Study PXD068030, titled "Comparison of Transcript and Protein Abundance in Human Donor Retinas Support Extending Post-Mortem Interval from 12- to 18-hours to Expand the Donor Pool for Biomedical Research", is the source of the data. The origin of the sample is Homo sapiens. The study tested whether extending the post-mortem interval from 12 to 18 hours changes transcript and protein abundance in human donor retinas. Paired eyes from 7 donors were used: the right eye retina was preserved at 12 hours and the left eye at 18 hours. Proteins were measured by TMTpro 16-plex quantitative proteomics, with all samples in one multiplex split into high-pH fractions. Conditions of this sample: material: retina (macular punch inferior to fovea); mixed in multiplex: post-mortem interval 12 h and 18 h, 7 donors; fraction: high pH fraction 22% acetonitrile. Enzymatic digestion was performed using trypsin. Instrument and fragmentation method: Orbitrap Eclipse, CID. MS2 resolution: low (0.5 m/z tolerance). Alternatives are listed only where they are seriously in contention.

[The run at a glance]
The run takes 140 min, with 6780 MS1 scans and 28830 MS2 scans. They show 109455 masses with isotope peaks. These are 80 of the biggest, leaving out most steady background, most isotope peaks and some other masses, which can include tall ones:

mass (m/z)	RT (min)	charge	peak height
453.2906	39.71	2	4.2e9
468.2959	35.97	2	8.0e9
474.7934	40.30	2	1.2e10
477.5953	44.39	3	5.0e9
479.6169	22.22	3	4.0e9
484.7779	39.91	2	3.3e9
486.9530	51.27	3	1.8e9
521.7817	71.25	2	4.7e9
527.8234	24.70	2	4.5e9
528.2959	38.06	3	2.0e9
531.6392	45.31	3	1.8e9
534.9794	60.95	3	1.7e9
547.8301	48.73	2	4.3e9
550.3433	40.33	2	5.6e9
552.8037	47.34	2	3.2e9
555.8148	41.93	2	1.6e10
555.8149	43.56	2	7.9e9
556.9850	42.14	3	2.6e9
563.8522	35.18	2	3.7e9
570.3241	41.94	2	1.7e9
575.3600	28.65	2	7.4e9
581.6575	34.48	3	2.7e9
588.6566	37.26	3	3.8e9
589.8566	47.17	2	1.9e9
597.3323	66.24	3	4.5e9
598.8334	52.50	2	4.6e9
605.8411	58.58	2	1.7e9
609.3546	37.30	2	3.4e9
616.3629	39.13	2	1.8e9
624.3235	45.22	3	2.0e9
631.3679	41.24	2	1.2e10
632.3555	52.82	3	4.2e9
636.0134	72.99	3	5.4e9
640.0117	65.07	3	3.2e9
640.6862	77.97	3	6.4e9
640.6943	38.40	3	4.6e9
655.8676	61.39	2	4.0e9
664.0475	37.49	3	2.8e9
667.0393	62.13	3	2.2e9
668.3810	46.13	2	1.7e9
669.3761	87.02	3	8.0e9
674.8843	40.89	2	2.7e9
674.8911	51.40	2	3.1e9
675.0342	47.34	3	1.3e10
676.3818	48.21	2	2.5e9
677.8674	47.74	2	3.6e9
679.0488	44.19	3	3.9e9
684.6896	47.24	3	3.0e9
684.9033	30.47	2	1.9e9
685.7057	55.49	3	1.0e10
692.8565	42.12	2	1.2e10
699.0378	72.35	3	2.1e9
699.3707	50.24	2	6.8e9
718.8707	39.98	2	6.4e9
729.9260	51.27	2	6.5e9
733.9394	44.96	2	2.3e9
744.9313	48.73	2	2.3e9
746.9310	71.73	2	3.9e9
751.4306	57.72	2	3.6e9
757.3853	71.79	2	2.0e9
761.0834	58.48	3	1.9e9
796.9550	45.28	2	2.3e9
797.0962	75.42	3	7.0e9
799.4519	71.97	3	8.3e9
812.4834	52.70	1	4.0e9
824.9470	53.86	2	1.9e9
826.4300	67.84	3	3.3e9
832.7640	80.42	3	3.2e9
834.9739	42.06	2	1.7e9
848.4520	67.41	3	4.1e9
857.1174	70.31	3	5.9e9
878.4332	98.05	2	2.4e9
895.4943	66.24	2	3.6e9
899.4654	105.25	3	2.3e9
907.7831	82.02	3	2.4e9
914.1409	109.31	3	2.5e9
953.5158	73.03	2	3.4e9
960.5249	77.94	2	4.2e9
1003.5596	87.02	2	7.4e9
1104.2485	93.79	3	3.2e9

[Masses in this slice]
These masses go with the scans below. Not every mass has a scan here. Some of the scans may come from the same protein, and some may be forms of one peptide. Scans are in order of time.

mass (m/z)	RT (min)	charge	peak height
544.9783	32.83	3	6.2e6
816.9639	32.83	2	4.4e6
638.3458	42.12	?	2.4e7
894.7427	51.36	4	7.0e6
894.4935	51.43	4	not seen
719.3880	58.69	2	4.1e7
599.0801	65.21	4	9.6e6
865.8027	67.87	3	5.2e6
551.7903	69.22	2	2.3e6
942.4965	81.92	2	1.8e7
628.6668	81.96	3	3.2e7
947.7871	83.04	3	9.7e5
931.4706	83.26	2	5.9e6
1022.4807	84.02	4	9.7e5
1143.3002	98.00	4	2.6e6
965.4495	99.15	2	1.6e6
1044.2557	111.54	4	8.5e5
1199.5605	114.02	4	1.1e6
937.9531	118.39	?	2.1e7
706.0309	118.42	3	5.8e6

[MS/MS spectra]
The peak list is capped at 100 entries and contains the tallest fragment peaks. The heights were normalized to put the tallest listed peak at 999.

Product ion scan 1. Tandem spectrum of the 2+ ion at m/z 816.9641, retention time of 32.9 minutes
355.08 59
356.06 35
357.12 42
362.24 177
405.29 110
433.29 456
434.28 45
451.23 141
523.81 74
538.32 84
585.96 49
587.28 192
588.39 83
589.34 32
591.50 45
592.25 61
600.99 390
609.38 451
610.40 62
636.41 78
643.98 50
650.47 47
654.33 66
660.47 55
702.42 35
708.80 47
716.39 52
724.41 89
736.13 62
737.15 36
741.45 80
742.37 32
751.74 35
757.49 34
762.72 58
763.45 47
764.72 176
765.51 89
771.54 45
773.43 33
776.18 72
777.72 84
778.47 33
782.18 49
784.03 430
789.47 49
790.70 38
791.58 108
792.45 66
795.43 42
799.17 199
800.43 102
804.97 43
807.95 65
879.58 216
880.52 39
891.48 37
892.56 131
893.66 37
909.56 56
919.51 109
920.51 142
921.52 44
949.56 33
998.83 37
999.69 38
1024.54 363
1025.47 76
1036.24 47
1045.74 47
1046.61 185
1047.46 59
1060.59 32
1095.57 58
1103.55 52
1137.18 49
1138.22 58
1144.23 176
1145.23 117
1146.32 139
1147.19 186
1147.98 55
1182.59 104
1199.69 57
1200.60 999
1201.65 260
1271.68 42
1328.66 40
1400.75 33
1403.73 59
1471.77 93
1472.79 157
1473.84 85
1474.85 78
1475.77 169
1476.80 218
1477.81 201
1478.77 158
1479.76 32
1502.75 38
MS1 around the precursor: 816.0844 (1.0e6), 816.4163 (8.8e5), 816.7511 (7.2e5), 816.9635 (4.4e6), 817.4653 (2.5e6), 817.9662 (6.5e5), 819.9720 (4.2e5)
Peak assignments: 451.23 y1+, 538.32 y2+, 609.38 y3+, 724.41 y4+, 795.43 y5+, 892.56 y6+, 949.56 y7+, 1046.61 y8+, 523.81 y8++, 1103.55 y9+, 1200.60 y10+, 600.99 y10++, 1271.68 y11+, 362.24 b1+, 433.29 b2+, 587.28 b4+, 741.45 b6+, 909.56 b8+, 1024.54 b9+, 1095.57 b10+, 1182.59 b11+, 778.47 y5-NH3+, 891.48 b8-H2O+, 405.29 a2+, 807.95 precursor-H2O++, 588.39 b4+ 13C, 610.40 y3+ 13C, 742.37 b6+ 13C, 893.66 y6+ 13C, 1025.47 b9+ 13C, 1047.46 y8+ 13C, 1201.65 y10+ 13C
Suggested sequence: [TMTpro]-GAPGPGPADASK[TMTpro]
Confidence: 99%
Other contenders: none close

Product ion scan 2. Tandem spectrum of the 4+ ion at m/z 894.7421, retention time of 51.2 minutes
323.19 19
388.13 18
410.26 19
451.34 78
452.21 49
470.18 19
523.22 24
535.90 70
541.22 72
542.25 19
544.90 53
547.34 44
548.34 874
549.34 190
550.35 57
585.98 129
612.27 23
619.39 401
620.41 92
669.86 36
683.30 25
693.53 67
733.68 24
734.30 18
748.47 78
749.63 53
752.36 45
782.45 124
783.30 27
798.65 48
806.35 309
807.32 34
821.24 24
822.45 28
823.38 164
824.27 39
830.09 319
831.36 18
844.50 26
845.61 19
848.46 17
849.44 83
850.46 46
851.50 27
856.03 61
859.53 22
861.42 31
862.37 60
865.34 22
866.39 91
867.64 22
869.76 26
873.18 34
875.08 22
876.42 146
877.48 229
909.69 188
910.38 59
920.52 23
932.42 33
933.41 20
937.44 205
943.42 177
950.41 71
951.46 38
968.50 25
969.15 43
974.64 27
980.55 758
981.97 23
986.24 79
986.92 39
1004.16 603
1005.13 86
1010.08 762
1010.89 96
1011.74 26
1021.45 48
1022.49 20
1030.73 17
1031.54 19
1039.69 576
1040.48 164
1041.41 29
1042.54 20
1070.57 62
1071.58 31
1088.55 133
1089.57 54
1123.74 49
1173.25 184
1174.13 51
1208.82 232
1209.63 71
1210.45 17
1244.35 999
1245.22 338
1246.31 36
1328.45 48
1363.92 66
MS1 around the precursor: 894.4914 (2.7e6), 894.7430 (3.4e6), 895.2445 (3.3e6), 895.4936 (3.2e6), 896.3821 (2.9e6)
Peak assignments: 451.34 y1+, 548.34 y2+, 619.39 y3+, 748.47 y4+, 849.44 y5+, 920.52 y6+, 1088.55 y8+, 585.98 b9++, 968.50 b17++, 1004.16 b18++, 1039.69 b19++, 1123.74 b21++, 1173.25 b22++, 1208.82 b23++, 1244.35 b24++, 1363.92 b27++, 1070.57 y8-H2O+, 549.34 y2+ 13C, 620.41 y3+ 13C, 850.46 y5+ 13C, 1089.57 y8+ 13C
Suggested sequence: [TMTpro]-ALQRPSAAAPQAEN[Deamidated]GPAAAPAVAAPAATEAPK[TMTpro] isolated at M+1
Confidence: 90%
Other contenders: none close

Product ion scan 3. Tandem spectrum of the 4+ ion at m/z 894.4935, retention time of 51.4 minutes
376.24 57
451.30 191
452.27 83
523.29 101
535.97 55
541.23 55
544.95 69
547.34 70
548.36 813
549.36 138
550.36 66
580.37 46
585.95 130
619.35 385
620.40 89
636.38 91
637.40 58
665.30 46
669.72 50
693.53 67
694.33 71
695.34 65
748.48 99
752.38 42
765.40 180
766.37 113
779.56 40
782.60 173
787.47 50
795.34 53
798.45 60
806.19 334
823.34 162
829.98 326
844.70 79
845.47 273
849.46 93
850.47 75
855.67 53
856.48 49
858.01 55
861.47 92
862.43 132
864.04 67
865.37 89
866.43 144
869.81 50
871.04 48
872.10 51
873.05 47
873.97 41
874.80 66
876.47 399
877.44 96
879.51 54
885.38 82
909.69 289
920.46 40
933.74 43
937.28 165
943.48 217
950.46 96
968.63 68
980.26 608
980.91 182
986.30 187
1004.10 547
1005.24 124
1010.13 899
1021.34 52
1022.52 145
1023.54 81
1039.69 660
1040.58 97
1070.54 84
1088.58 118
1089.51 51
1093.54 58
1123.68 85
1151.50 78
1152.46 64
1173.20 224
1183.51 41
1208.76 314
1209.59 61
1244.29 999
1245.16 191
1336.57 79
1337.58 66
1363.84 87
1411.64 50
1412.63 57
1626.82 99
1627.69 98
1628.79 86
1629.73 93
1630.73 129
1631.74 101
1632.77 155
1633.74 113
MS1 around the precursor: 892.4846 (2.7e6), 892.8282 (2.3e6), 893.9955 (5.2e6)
Peak assignments: 451.30 y1+, 548.36 y2+, 619.35 y3+, 748.48 y4+, 849.46 y5+, 920.46 y6+, 1088.58 y8+, 544.95 y8++, 580.37 y9++, 376.24 b1+, 585.95 b9++, 798.45 b13++, 968.63 b17++, 1004.10 b18++, 1039.69 b19++, 1123.68 b21++, 1173.20 b22++, 1208.76 b23++, 1244.29 b24++, 1363.84 b27++, 1070.54 y8-H2O+, 549.36 y2+ 13C, 620.40 y3+ 13C, 1089.51 y8+ 13C
Suggested sequence: [TMTpro]-ALQRPSAAAPQAEN[Deamidated]GPAAAPAVAAPAATEAPK[TMTpro]
Confidence: 98%
Other contenders: none close

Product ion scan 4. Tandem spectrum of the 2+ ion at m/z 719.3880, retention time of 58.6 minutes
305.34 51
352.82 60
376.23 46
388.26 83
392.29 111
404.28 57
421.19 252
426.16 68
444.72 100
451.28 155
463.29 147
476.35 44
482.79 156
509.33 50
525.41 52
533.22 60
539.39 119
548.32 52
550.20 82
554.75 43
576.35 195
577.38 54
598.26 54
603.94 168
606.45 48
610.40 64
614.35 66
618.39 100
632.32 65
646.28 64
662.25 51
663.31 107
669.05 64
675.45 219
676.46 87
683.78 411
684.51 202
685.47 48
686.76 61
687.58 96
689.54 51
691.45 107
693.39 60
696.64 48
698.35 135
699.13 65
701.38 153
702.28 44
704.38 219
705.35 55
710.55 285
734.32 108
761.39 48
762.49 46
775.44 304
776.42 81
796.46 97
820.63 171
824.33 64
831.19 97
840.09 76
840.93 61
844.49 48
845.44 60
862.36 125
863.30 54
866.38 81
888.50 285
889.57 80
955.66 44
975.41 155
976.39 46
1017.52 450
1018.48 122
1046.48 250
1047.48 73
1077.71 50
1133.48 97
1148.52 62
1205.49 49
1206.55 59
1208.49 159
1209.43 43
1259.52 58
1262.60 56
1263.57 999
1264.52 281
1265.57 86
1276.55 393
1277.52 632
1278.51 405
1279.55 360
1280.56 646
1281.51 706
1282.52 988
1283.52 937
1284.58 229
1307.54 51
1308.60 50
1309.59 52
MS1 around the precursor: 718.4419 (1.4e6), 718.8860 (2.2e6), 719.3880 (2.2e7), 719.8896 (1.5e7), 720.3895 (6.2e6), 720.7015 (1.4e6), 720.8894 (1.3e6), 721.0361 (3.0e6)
Peak assignments: 421.19 y3+, 550.20 y4+, 663.31 y5+, 734.32 y6+, 862.36 y7+, 975.41 y8+, 1046.48 y9+, 392.29 b1+, 463.29 b2+, 576.35 b3+, 704.38 b4+, 775.44 b5+, 888.50 b6+, 1017.52 b7+, 1148.52 b8+, 1263.57 b9+, 533.22 y4-NH3+, 646.28 y5-NH3+, 845.44 y7-NH3+, 548.32 a3+, 710.55 precursor-H2O++, 577.38 b3+ 13C, 705.35 b4+ 13C, 776.42 b5+ 13C, 863.30 y7+ 13C, 889.57 b6+ 13C, 976.39 y8+ 13C, 1018.48 b7+ 13C, 1047.48 y9+ 13C, 1264.52 b9+ 13C
Suggested sequence: [TMTpro]-SALQALEMDR
Confidence: 99%
Other contenders: none close

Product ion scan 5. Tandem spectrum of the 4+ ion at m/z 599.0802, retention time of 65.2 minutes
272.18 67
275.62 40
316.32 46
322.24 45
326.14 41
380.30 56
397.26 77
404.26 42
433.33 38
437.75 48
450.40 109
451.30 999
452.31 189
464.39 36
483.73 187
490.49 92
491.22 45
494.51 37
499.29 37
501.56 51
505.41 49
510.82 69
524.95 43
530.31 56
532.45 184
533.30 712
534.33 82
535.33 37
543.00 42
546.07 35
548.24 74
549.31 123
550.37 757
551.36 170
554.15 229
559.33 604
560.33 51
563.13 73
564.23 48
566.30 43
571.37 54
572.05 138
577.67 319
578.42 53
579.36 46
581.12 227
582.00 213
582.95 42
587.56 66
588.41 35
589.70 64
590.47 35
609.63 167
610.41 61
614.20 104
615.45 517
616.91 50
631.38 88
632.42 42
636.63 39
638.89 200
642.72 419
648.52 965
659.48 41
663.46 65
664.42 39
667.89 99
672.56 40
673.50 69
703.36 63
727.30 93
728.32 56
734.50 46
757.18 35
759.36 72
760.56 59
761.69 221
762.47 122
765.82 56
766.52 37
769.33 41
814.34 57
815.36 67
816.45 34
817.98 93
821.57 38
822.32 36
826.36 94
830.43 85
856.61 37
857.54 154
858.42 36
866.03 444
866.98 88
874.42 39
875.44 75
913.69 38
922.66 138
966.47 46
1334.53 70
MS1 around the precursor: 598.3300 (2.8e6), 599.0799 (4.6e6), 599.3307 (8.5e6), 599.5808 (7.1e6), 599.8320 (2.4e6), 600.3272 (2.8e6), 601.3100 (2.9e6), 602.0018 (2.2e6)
Peak assignments: 451.30 y1+, 550.37 y2+, 663.46 y3+, 734.50 y4+, 638.89 y9++, 703.36 y10++, 817.98 y12++, 404.26 b1+, 631.38 b3+, 759.36 b4+, 874.42 b5+, 559.33 b7++, 1334.53 b9+, 667.89 b9++, 830.43 b12++, 866.03 b13++, 433.33 y1-H2O+, 533.30 y2-NH3+, 532.45 b2+ or y2-H2O+, 922.66 b14++ or y14-H2O++, 452.31 y1+ 13C, 534.33 y2-NH3+ 13C, 551.36 y2+ 13C, 632.42 b3+ 13C
Suggested sequence: [TMTpro]-VQVQDNEGC[Carbamidomethyl]PVEALVK[TMTpro]
Confidence: 99%
Other contenders: none close

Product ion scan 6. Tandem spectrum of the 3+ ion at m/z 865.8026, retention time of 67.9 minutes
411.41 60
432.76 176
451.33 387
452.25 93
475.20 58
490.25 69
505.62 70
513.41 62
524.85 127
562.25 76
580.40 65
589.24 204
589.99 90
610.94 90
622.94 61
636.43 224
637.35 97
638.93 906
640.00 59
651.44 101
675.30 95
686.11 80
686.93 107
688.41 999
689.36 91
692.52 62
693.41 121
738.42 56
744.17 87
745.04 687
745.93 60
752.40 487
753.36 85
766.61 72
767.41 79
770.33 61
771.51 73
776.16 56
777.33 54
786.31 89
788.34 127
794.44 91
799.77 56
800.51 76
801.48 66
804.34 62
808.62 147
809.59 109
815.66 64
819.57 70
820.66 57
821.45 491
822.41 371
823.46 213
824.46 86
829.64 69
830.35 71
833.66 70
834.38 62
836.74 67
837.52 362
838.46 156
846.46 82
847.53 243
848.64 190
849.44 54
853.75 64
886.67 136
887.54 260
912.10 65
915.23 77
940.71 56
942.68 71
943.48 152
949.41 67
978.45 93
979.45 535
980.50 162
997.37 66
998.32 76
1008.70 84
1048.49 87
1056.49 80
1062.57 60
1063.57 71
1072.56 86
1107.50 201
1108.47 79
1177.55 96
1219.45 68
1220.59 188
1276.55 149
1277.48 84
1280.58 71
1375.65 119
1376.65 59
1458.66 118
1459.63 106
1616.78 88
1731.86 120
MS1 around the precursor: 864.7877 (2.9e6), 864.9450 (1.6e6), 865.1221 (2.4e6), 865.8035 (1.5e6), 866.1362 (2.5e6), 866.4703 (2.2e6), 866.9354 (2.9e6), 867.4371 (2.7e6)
Peak assignments: 451.33 y1+, 636.43 y3+, 767.41 y4+, 432.76 y5++, 979.45 y6+, 490.25 y6++, 1107.50 y7+, 1220.59 y8+, 610.94 y8++, 949.41 b8+, 1048.49 b9+, 524.85 b9++, 1177.55 b10+, 589.24 b10++, 1276.55 b11+, 638.93 b11++, 1375.65 b12+, 688.41 b12++, 745.04 b13++, 1616.78 b14+, 1731.86 b15+, 562.25 y2-NH3+, 846.46 y5-H2O+, 580.40 b10-H2O++, 452.25 y1+ 13C, 637.35 y3+ 13C, 1108.47 y7+ 13C, 1277.48 b11+ 13C, 1376.65 b12+ 13C
Suggested sequence: [TMTpro]-TAGAGTGEVEVVIQDPMGQK[TMTpro]
Confidence: 99%
Other contenders: none close

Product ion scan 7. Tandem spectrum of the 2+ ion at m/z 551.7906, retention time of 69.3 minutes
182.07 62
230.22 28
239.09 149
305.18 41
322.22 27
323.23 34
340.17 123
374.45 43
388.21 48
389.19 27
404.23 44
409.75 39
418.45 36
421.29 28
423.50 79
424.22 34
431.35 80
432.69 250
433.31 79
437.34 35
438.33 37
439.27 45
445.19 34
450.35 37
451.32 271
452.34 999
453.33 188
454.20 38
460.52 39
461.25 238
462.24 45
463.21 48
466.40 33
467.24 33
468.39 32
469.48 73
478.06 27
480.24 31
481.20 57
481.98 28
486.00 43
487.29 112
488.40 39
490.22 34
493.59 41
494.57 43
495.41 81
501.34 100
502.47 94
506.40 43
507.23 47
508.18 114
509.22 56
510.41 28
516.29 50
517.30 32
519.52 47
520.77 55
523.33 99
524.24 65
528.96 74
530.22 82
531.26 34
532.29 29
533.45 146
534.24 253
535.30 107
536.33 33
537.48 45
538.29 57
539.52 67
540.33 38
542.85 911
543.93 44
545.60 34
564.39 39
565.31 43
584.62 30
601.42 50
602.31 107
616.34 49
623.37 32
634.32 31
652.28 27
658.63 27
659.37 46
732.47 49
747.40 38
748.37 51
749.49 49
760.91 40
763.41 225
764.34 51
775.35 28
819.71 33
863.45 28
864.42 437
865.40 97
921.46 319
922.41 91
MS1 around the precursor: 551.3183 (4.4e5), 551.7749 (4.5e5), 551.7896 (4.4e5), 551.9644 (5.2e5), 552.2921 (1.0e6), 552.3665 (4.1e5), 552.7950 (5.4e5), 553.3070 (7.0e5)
Peak assignments: 182.07 y1+, 239.09 y2+, 340.17 y3+, 487.29 y4+, 602.31 y5+, 501.34 b2+, 616.34 b3+, 763.41 b4+, 864.42 b5+, 921.46 b6+, 542.85 precursor-H2O++, 488.40 y4+ 13C, 764.34 b4+ 13C, 865.40 b5+ 13C, 922.41 b6+ 13C
Suggested sequence: [TMTpro]-PVDFTGY
Confidence: 95%
Other contenders: none close

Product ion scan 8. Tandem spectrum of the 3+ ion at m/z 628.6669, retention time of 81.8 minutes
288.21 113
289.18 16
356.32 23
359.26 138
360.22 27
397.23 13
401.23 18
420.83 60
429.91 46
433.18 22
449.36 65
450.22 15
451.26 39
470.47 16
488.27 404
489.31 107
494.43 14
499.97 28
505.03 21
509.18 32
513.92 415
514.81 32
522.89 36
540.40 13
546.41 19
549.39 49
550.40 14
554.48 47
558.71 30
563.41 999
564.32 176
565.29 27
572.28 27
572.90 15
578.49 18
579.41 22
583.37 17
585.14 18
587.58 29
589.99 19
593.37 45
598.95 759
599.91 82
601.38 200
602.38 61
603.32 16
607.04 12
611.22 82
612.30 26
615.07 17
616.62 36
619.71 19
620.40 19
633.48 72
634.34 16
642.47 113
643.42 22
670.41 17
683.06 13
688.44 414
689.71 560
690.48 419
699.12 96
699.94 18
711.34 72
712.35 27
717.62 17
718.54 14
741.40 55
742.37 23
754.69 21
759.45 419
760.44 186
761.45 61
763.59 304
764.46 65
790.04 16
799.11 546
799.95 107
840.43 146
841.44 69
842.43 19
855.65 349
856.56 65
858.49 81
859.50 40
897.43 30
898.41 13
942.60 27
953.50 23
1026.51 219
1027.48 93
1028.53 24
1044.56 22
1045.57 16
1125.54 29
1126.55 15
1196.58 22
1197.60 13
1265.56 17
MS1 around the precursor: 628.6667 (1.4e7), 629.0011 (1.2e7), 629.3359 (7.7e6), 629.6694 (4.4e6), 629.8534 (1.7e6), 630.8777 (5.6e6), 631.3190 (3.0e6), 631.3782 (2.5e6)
Peak assignments: 288.21 y2+, 359.26 y3+, 488.27 y4+, 601.38 y5+, 688.44 y6+, 759.45 y7+, 858.49 y8+, 429.91 y8++, 1044.56 y10+, 522.89 y10++, 711.34 b3+, 840.43 b4+, 897.43 b5+, 1026.51 b6+, 1125.54 b7+, 563.41 b7++, 1196.58 b8+, 598.95 b8++, 642.47 b9++, 699.12 b10++, 763.59 b11++, 799.11 b12++, 855.65 b13++, 741.40 y7-H2O+, 513.92 b6++ or y10-H2O++, 360.22 y3+ 13C, 489.31 y4+ 13C, 602.38 y5+ 13C, 712.35 b3+ 13C, 760.44 y7+ 13C, 859.50 y8+ 13C, 898.41 b5+ 13C, 1027.48 b6+ 13C, 1045.57 y10+ 13C, 1126.55 b7+ 13C, 1197.60 b8+ 13C
Suggested sequence: [TMTpro]-QMFEGEVASLEALR
Confidence: 99%
Other contenders: none close

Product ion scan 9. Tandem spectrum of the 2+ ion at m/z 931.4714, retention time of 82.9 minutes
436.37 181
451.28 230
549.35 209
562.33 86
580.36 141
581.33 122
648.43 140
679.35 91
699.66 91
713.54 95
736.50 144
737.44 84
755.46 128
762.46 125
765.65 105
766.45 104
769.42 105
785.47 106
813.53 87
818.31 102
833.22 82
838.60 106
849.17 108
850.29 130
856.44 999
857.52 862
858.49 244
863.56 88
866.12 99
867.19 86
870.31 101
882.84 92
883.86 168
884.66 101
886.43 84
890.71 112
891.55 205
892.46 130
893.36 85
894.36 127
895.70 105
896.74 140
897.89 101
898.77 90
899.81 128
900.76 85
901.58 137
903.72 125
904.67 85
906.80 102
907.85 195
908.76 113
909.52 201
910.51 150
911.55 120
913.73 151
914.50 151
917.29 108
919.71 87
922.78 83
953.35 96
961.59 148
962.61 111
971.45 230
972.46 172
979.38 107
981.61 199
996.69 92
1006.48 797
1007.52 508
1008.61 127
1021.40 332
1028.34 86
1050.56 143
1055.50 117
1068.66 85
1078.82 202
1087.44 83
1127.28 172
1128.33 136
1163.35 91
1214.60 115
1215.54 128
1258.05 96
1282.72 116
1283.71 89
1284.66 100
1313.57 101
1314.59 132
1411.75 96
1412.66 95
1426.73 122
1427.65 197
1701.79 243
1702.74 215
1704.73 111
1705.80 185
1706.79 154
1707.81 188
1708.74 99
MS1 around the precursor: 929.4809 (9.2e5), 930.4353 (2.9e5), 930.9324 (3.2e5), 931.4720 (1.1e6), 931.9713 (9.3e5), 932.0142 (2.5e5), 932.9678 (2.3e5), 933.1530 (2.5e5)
Peak assignments: 451.28 y3+, 580.36 y4+, 856.44 y6+, 971.45 y7+, 1214.60 y9+, 1313.57 y10+, 1426.73 y11+, 436.37 b1+, 549.35 b2+, 648.43 b3+, 762.46 b4+, 891.55 b5+, 1006.48 b6+, 1282.72 b8+, 1411.75 b9+, 562.33 y4-H2O+, 863.56 a5+, 892.46 b5+ 13C, 972.46 y7+ 13C, 1007.52 b6+ 13C, 1283.71 b8+ 13C, 1412.66 b9+ 13C
Suggested sequence: [TMTpro]-MLVNEN[Deamidated]FEEYLR
Confidence: 99%
Other contenders: none close

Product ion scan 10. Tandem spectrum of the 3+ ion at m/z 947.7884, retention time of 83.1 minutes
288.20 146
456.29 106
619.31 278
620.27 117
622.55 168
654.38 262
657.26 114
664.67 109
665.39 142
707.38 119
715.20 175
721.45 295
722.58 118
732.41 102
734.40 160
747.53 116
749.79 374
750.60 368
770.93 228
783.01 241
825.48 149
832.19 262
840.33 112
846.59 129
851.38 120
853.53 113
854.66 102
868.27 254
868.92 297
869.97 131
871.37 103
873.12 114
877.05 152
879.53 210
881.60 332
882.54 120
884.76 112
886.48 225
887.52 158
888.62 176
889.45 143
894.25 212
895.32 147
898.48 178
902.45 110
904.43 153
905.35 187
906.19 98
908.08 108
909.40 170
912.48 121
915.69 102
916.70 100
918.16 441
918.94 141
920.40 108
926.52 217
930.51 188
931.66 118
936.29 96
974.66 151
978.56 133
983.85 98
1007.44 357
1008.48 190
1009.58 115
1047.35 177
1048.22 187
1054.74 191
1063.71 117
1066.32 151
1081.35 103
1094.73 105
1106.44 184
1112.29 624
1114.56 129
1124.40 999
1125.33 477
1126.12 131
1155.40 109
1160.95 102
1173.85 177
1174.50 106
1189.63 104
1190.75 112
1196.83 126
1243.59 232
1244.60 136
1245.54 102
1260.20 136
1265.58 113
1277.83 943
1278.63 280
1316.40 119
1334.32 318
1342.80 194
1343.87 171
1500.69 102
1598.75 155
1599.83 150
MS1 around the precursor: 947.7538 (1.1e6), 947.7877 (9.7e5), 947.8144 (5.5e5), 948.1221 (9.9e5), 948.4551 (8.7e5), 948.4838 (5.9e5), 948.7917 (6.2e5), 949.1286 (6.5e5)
Peak assignments: 288.20 y2+, 619.31 y5+, 734.40 y6+, 894.25 y7+, 1007.44 y8+, 1106.44 y9+, 1243.59 y10+, 622.55 y10++, 707.38 y12++, 853.53 y14++, 881.60 y15++, 1094.73 y19++, 654.38 b2+, 879.53 b4+, 1265.58 b8+, 1598.75 b11+, 868.92 b12++, 918.16 b13++, 974.66 b14++, 1054.74 b15++, 1112.29 b16++, 1277.83 b19++, 1334.32 b20++, 620.27 y5+ 13C, 895.32 y7+ 13C, 1244.60 y10+ 13C, 1599.83 b11+ 13C
Suggested sequence: [TMTpro]-YWPQEAGEYAVHVLC[Carbamidomethyl]N[Deamidated]SEDIR
Confidence: 98%
Other contenders: none close

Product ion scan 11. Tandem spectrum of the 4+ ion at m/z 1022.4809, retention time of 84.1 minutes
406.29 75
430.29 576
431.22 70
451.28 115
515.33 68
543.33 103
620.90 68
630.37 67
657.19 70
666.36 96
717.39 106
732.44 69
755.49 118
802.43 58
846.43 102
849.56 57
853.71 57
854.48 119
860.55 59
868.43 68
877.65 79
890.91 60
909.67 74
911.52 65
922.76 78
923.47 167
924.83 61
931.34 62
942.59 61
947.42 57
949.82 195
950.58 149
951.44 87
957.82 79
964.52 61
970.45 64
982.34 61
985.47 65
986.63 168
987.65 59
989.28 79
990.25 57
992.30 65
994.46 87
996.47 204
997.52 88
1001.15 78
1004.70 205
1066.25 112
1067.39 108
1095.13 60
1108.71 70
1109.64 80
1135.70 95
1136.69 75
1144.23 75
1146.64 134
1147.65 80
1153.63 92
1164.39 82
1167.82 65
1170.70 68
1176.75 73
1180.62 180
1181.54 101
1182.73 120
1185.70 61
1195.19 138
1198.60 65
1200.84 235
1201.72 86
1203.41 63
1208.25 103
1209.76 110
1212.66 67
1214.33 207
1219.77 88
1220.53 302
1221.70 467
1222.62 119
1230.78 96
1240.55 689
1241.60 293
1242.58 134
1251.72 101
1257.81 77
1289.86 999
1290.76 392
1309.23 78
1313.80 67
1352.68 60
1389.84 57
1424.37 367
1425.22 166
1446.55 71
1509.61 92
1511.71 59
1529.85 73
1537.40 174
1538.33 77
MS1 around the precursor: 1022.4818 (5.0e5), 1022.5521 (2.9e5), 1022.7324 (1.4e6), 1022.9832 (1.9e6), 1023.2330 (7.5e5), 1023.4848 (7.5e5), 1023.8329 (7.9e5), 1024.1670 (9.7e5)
Peak assignments: 430.29 y4+, 543.33 y5+, 630.37 y6+, 717.39 y7+, 846.43 y8+, 1146.64 y11+, 986.63 y20++, 1167.82 y24++, 1289.86 y26++, 1424.37 y29++, 1537.40 y31++, 406.29 b1+, 666.36 b3+, 854.48 b5+, 1240.55 b8+, 1509.61 b11+, 755.49 b11++, 1195.19 b20++, 1230.78 b21++, 996.47 b6-H2O+, 1135.70 b19-H2O++, 1221.70 b21-H2O++, 431.22 y4+ 13C, 997.52 b6-H2O+ 13C, 1147.65 y11+ 13C, 1241.60 b8+ 13C
Suggested sequence: [TMTpro]-TPYSTC[Carbamidomethyl]PEPGDPFGSM[Oxidation]ATATAPAALEGGWESSLPASR
Confidence: 90%
Other contenders: none close

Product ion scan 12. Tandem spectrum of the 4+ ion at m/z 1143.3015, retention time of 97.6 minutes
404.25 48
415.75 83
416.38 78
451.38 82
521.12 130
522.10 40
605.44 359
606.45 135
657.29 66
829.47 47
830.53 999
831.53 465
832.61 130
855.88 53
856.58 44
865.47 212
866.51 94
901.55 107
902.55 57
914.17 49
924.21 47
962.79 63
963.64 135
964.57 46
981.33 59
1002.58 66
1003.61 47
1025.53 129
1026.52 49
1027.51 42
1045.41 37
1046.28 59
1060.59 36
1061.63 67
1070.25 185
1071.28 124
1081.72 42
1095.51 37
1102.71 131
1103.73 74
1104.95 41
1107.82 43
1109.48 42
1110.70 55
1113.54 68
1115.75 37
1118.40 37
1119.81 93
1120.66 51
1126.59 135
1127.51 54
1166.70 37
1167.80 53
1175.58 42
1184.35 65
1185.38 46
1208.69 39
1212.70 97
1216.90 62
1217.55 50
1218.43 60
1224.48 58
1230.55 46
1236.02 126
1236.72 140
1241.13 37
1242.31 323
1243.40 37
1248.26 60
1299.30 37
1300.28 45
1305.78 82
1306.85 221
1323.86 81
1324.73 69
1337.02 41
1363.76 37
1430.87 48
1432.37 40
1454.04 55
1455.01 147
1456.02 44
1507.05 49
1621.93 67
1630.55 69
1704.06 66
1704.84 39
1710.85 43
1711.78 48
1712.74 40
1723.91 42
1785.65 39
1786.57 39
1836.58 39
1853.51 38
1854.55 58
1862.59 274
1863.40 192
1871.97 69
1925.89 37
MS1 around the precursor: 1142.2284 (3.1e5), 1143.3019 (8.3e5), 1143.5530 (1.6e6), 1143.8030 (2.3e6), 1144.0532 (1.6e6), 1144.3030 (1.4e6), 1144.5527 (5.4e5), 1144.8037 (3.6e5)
Peak assignments: 451.38 y1+, 605.44 y3+, 830.53 y5+, 415.75 y5++, 901.55 y6+, 1002.58 y7+, 1102.71 y17++, 1323.86 y21++, 1430.87 y23++, 1853.51 y31++, 404.25 b1+, 865.47 b5+, 1025.53 b6+, 1126.59 b7+, 1710.85 b13+, 1070.25 b17++, 1119.81 b18++, 1241.13 b20++, 1305.78 b21++, 606.45 y3+ 13C, 831.53 y5+ 13C, 866.51 b5+ 13C, 902.55 y6+ 13C, 1003.61 y7+ 13C, 1026.52 b6+ 13C, 1127.51 b7+ 13C, 1711.78 b13+ 13C
Suggested sequence: [TMTpro]-VTC[Carbamidomethyl]TVC[Carbamidomethyl]TPDGSEVDVDVVENEDGTFDIFYTAPQPGK[TMTpro]
Confidence: 90%
Other contenders: none close

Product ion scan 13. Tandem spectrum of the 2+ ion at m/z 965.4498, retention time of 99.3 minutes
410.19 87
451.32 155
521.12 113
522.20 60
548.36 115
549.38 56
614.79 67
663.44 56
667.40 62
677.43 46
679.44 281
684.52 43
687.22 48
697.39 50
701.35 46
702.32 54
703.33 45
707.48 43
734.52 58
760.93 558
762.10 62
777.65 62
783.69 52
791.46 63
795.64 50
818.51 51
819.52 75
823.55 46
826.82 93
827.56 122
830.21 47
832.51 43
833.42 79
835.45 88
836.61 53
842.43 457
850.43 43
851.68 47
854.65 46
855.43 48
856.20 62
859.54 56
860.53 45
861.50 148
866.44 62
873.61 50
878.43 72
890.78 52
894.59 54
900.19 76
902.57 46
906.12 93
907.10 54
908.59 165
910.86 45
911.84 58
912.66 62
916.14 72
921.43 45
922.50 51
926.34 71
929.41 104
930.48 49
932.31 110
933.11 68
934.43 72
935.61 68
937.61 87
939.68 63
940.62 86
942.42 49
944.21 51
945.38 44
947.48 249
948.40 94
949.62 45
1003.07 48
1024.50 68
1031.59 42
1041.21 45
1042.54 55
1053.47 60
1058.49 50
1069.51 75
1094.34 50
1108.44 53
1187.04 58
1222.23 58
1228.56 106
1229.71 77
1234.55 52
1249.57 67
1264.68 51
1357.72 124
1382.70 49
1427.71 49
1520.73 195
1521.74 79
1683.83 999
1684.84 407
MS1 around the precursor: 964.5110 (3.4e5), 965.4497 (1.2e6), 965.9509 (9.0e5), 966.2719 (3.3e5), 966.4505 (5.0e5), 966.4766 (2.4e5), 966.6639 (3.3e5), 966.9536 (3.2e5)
Peak assignments: 410.19 y3+, 702.32 y5+, 1069.51 y8+, 861.50 b6+, 1024.50 b7+, 1228.56 b9+, 1357.72 b10+, 1520.73 b11+, 1683.83 b12+, 677.43 a4+, 833.42 a6+, 1229.71 b9+ 13C, 1521.74 b11+ 13C, 1684.84 b12+ 13C
Suggested sequence: [TMTpro]-DLGDGVYGFEYYPM
Confidence: 99%
Other contenders: none close

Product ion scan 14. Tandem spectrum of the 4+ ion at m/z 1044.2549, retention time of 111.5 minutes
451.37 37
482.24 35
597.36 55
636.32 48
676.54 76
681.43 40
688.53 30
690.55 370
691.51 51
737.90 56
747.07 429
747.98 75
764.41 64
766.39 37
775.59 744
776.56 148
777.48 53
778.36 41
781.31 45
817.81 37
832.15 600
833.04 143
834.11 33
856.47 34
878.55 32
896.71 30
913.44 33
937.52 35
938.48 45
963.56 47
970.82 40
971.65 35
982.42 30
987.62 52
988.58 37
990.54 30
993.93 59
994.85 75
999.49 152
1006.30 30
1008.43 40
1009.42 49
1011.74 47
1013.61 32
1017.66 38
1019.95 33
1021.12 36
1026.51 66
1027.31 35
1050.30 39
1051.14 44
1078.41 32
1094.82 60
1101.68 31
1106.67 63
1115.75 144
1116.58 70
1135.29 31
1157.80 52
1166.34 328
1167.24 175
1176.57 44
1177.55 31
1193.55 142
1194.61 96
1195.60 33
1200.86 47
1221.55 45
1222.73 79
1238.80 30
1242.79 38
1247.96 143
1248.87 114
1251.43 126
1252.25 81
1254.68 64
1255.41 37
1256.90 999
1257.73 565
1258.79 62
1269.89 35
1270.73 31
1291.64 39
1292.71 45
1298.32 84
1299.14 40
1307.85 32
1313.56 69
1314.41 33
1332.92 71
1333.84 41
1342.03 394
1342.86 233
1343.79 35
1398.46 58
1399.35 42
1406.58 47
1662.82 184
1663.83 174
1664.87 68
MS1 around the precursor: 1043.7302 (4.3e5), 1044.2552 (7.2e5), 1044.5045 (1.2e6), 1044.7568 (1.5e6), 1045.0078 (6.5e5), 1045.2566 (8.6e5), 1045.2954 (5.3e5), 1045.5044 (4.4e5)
Peak assignments: 1291.64 y11+, 1406.58 y12+, 987.62 y17++, 1256.90 y22++, 1342.03 y24++, 636.32 b3+, 764.41 b4+, 963.56 b6+, 1078.41 b7+, 1193.55 b8+, 690.55 b9++, 747.07 b10++, 775.59 b11++, 1662.82 b12+, 832.15 b12++, 1247.96 y22-H2O++ or y22-NH3++, 1663.83 b12+ 13C
Suggested sequence: [TMTpro]-EAMQQADDWLGIPQVITPEEIVDPNVDEHSVMTY
Confidence: 90%
Other contenders: none close

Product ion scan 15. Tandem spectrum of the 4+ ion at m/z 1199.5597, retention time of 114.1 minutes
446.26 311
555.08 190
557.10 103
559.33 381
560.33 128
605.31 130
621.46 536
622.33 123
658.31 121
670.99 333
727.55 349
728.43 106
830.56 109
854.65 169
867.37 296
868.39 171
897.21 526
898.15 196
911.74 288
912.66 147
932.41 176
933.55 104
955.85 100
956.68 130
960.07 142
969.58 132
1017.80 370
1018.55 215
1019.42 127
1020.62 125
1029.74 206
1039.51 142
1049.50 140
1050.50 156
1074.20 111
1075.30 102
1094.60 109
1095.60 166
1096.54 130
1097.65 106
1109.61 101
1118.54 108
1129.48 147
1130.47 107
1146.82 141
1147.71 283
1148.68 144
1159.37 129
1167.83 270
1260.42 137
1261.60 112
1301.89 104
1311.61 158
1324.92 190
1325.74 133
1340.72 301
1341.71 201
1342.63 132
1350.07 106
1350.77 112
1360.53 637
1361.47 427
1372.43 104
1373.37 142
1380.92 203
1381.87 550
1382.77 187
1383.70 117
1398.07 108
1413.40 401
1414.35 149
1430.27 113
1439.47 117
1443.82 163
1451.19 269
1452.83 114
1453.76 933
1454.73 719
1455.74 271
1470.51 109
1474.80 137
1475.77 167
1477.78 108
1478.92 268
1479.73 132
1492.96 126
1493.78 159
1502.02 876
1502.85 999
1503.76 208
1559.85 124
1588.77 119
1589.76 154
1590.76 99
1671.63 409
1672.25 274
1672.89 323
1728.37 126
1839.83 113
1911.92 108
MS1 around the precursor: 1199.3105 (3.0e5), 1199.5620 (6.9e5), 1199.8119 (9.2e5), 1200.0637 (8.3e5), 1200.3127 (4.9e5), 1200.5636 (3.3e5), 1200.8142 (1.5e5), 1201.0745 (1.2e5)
Peak assignments: 446.26 y4+, 559.33 y5+, 658.31 y6+, 854.65 y8+, 969.58 y9+, 1129.48 y10+, 1260.42 y11+, 1474.80 y13+, 960.07 y17++, 1017.80 y18++, 1074.20 y19++, 1147.71 y20++, 1350.07 y23++, 1559.85 y27++, 932.41 b6+, 1839.83 b13+, 1324.92 b20++, 1340.72 y23-H2O++, 560.33 y5+ 13C, 933.55 b6+ 13C, 1130.47 y10+ 13C, 1261.60 y11+ 13C
Suggested sequence: [TMTpro]-SLADLQQQEEETYADAC[Carbamidomethyl]DEFLDPIM[Oxidation]STLMC[Carbamidomethyl]DPVVLPSSR isolated at M+1
Confidence: 75%
Other contenders: [TMTpro]-SLADLQQQEEETYADAC[Carbamidomethyl]DEFLDP[Oxidation]IMSTLMC[Carbamidomethyl]DPVVLPSSR isolated at M+1, 10%; [TMTpro]-SLADLQQQEEETYADAC[Carbamidomethyl]DEFLDPIMSTLM[Oxidation]C[Carbamidomethyl]DPVVLPSSR isolated at M+1, 5%
Positional isomers that this scan does not fully resolve.

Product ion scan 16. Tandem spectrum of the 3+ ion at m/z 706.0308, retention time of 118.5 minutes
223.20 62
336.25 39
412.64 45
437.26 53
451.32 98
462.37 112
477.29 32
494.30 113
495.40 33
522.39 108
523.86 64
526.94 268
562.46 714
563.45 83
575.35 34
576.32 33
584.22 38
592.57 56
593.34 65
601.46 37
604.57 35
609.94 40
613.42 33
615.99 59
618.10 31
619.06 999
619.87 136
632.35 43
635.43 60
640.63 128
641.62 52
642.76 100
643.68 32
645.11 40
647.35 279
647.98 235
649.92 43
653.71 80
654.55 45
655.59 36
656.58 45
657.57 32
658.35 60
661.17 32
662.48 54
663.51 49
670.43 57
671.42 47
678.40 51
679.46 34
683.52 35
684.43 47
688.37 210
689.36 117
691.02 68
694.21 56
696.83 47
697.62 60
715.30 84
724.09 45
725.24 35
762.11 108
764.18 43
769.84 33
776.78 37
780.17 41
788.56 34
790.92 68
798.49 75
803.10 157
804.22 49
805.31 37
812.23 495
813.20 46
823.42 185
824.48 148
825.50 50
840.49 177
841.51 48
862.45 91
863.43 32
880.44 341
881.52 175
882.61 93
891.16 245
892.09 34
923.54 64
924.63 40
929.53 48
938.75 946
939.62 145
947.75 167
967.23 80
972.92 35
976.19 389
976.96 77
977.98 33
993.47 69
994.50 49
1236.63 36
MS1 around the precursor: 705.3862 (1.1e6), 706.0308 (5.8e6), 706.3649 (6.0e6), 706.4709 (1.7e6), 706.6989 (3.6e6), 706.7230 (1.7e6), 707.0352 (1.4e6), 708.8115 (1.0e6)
Peak assignments: 223.20 y2+, 336.25 y3+, 437.26 y4+, 494.30 y5+, 593.34 y6+, 823.42 y8+, 880.44 y9+, 993.47 y10+, 923.54 b6+, 462.37 b6++, 526.94 b7++, 562.46 b8++, 1236.63 b9+, 619.06 b9++, 647.35 b10++, 812.23 b13++, 840.49 b14++, 891.16 b15++, 947.75 b16++, 976.19 b17++, 575.35 y6-H2O+, 862.45 y9-H2O+, 803.10 b13-H2O++, 938.75 b16-H2O++, 967.23 b17-H2O++, 495.40 y5+ 13C, 863.43 y9-H2O+ 13C, 881.52 y9+ 13C, 924.63 b6+ 13C, 994.50 y10+ 13C
Suggested sequence: [TMTpro]-SADFVVEAIGDDVGTLGF
Confidence: 90%
Other contenders: none close

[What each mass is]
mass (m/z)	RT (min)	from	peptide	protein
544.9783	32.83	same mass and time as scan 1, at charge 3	[TMTpro]-GAPGPGPADASK[TMTpro]	FLNA
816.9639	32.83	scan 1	[TMTpro]-GAPGPGPADASK[TMTpro]	FLNA
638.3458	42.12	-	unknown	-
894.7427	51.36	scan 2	[TMTpro]-ALQRPSAAAPQAEN[Deamidated]GPAAAPAVAAPAATEAPK[TMTpro] isolated at M+1	SART3
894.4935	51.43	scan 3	[TMTpro]-ALQRPSAAAPQAEN[Deamidated]GPAAAPAVAAPAATEAPK[TMTpro]	SART3
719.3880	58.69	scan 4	[TMTpro]-SALQALEMDR	SART3
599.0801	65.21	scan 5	[TMTpro]-VQVQDNEGC[Carbamidomethyl]PVEALVK[TMTpro]	FLNA
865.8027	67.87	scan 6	[TMTpro]-TAGAGTGEVEVVIQDPMGQK[TMTpro]	FLNA
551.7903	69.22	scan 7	[TMTpro]-PVDFTGY	RBP1
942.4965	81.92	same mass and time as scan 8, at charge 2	[TMTpro]-QMFEGEVASLEALR	FN3K
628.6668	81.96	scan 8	[TMTpro]-QMFEGEVASLEALR	FN3K
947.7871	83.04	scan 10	[TMTpro]-YWPQEAGEYAVHVLC[Carbamidomethyl]N[Deamidated]SEDIR	FLNA
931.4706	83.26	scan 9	[TMTpro]-MLVNEN[Deamidated]FEEYLR	RBP1
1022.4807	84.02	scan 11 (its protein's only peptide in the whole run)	[TMTpro]-TPYSTC[Carbamidomethyl]PEPGDPFGSM[Oxidation]ATATAPAALEGGWESSLPASR	TMEM221 (rests on one peptide)
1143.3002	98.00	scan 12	[TMTpro]-VTC[Carbamidomethyl]TVC[Carbamidomethyl]TPDGSEVDVDVVENEDGTFDIFYTAPQPGK[TMTpro]	FLNA
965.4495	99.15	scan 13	[TMTpro]-DLGDGVYGFEYYPM	FLNA
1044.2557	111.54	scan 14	[TMTpro]-EAMQQADDWLGIPQVITPEEIVDPNVDEHSVMTY	FLNA
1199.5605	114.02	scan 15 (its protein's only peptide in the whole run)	[TMTpro]-SLADLQQQEEETYADAC[Carbamidomethyl]DEFLDPIM[Oxidation]STLMC[Carbamidomethyl]DPVVLPSSR isolated at M+1 (site uncertain)	UBE4A (rests on one peptide)
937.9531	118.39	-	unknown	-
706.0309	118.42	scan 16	[TMTpro]-SADFVVEAIGDDVGTLGF	FLNA

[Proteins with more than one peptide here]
- Scans 1, 5, 6, 10, 12, 13, 14 and 16: 8 peptides of Filamin-A (FLNA, P21333). These scans cover residues 227-260, 408-427, 532-545, 594-611, 635-655, 709-724, 1684-1719 and 2548-2559 of its 2647 residues.
- Scans 2, 3 and 4: 2 peptides of Spliceosome associated factor 3, U4/U6 recycling protein (SART3, Q15020). These scans cover residues 758-767 and 919-950 of its 963 residues.
- Scans 7 and 9: 2 peptides of Retinol-binding protein 1 (RBP1, P09455). These scans cover residues 2-8 and 11-22 of its 135 residues.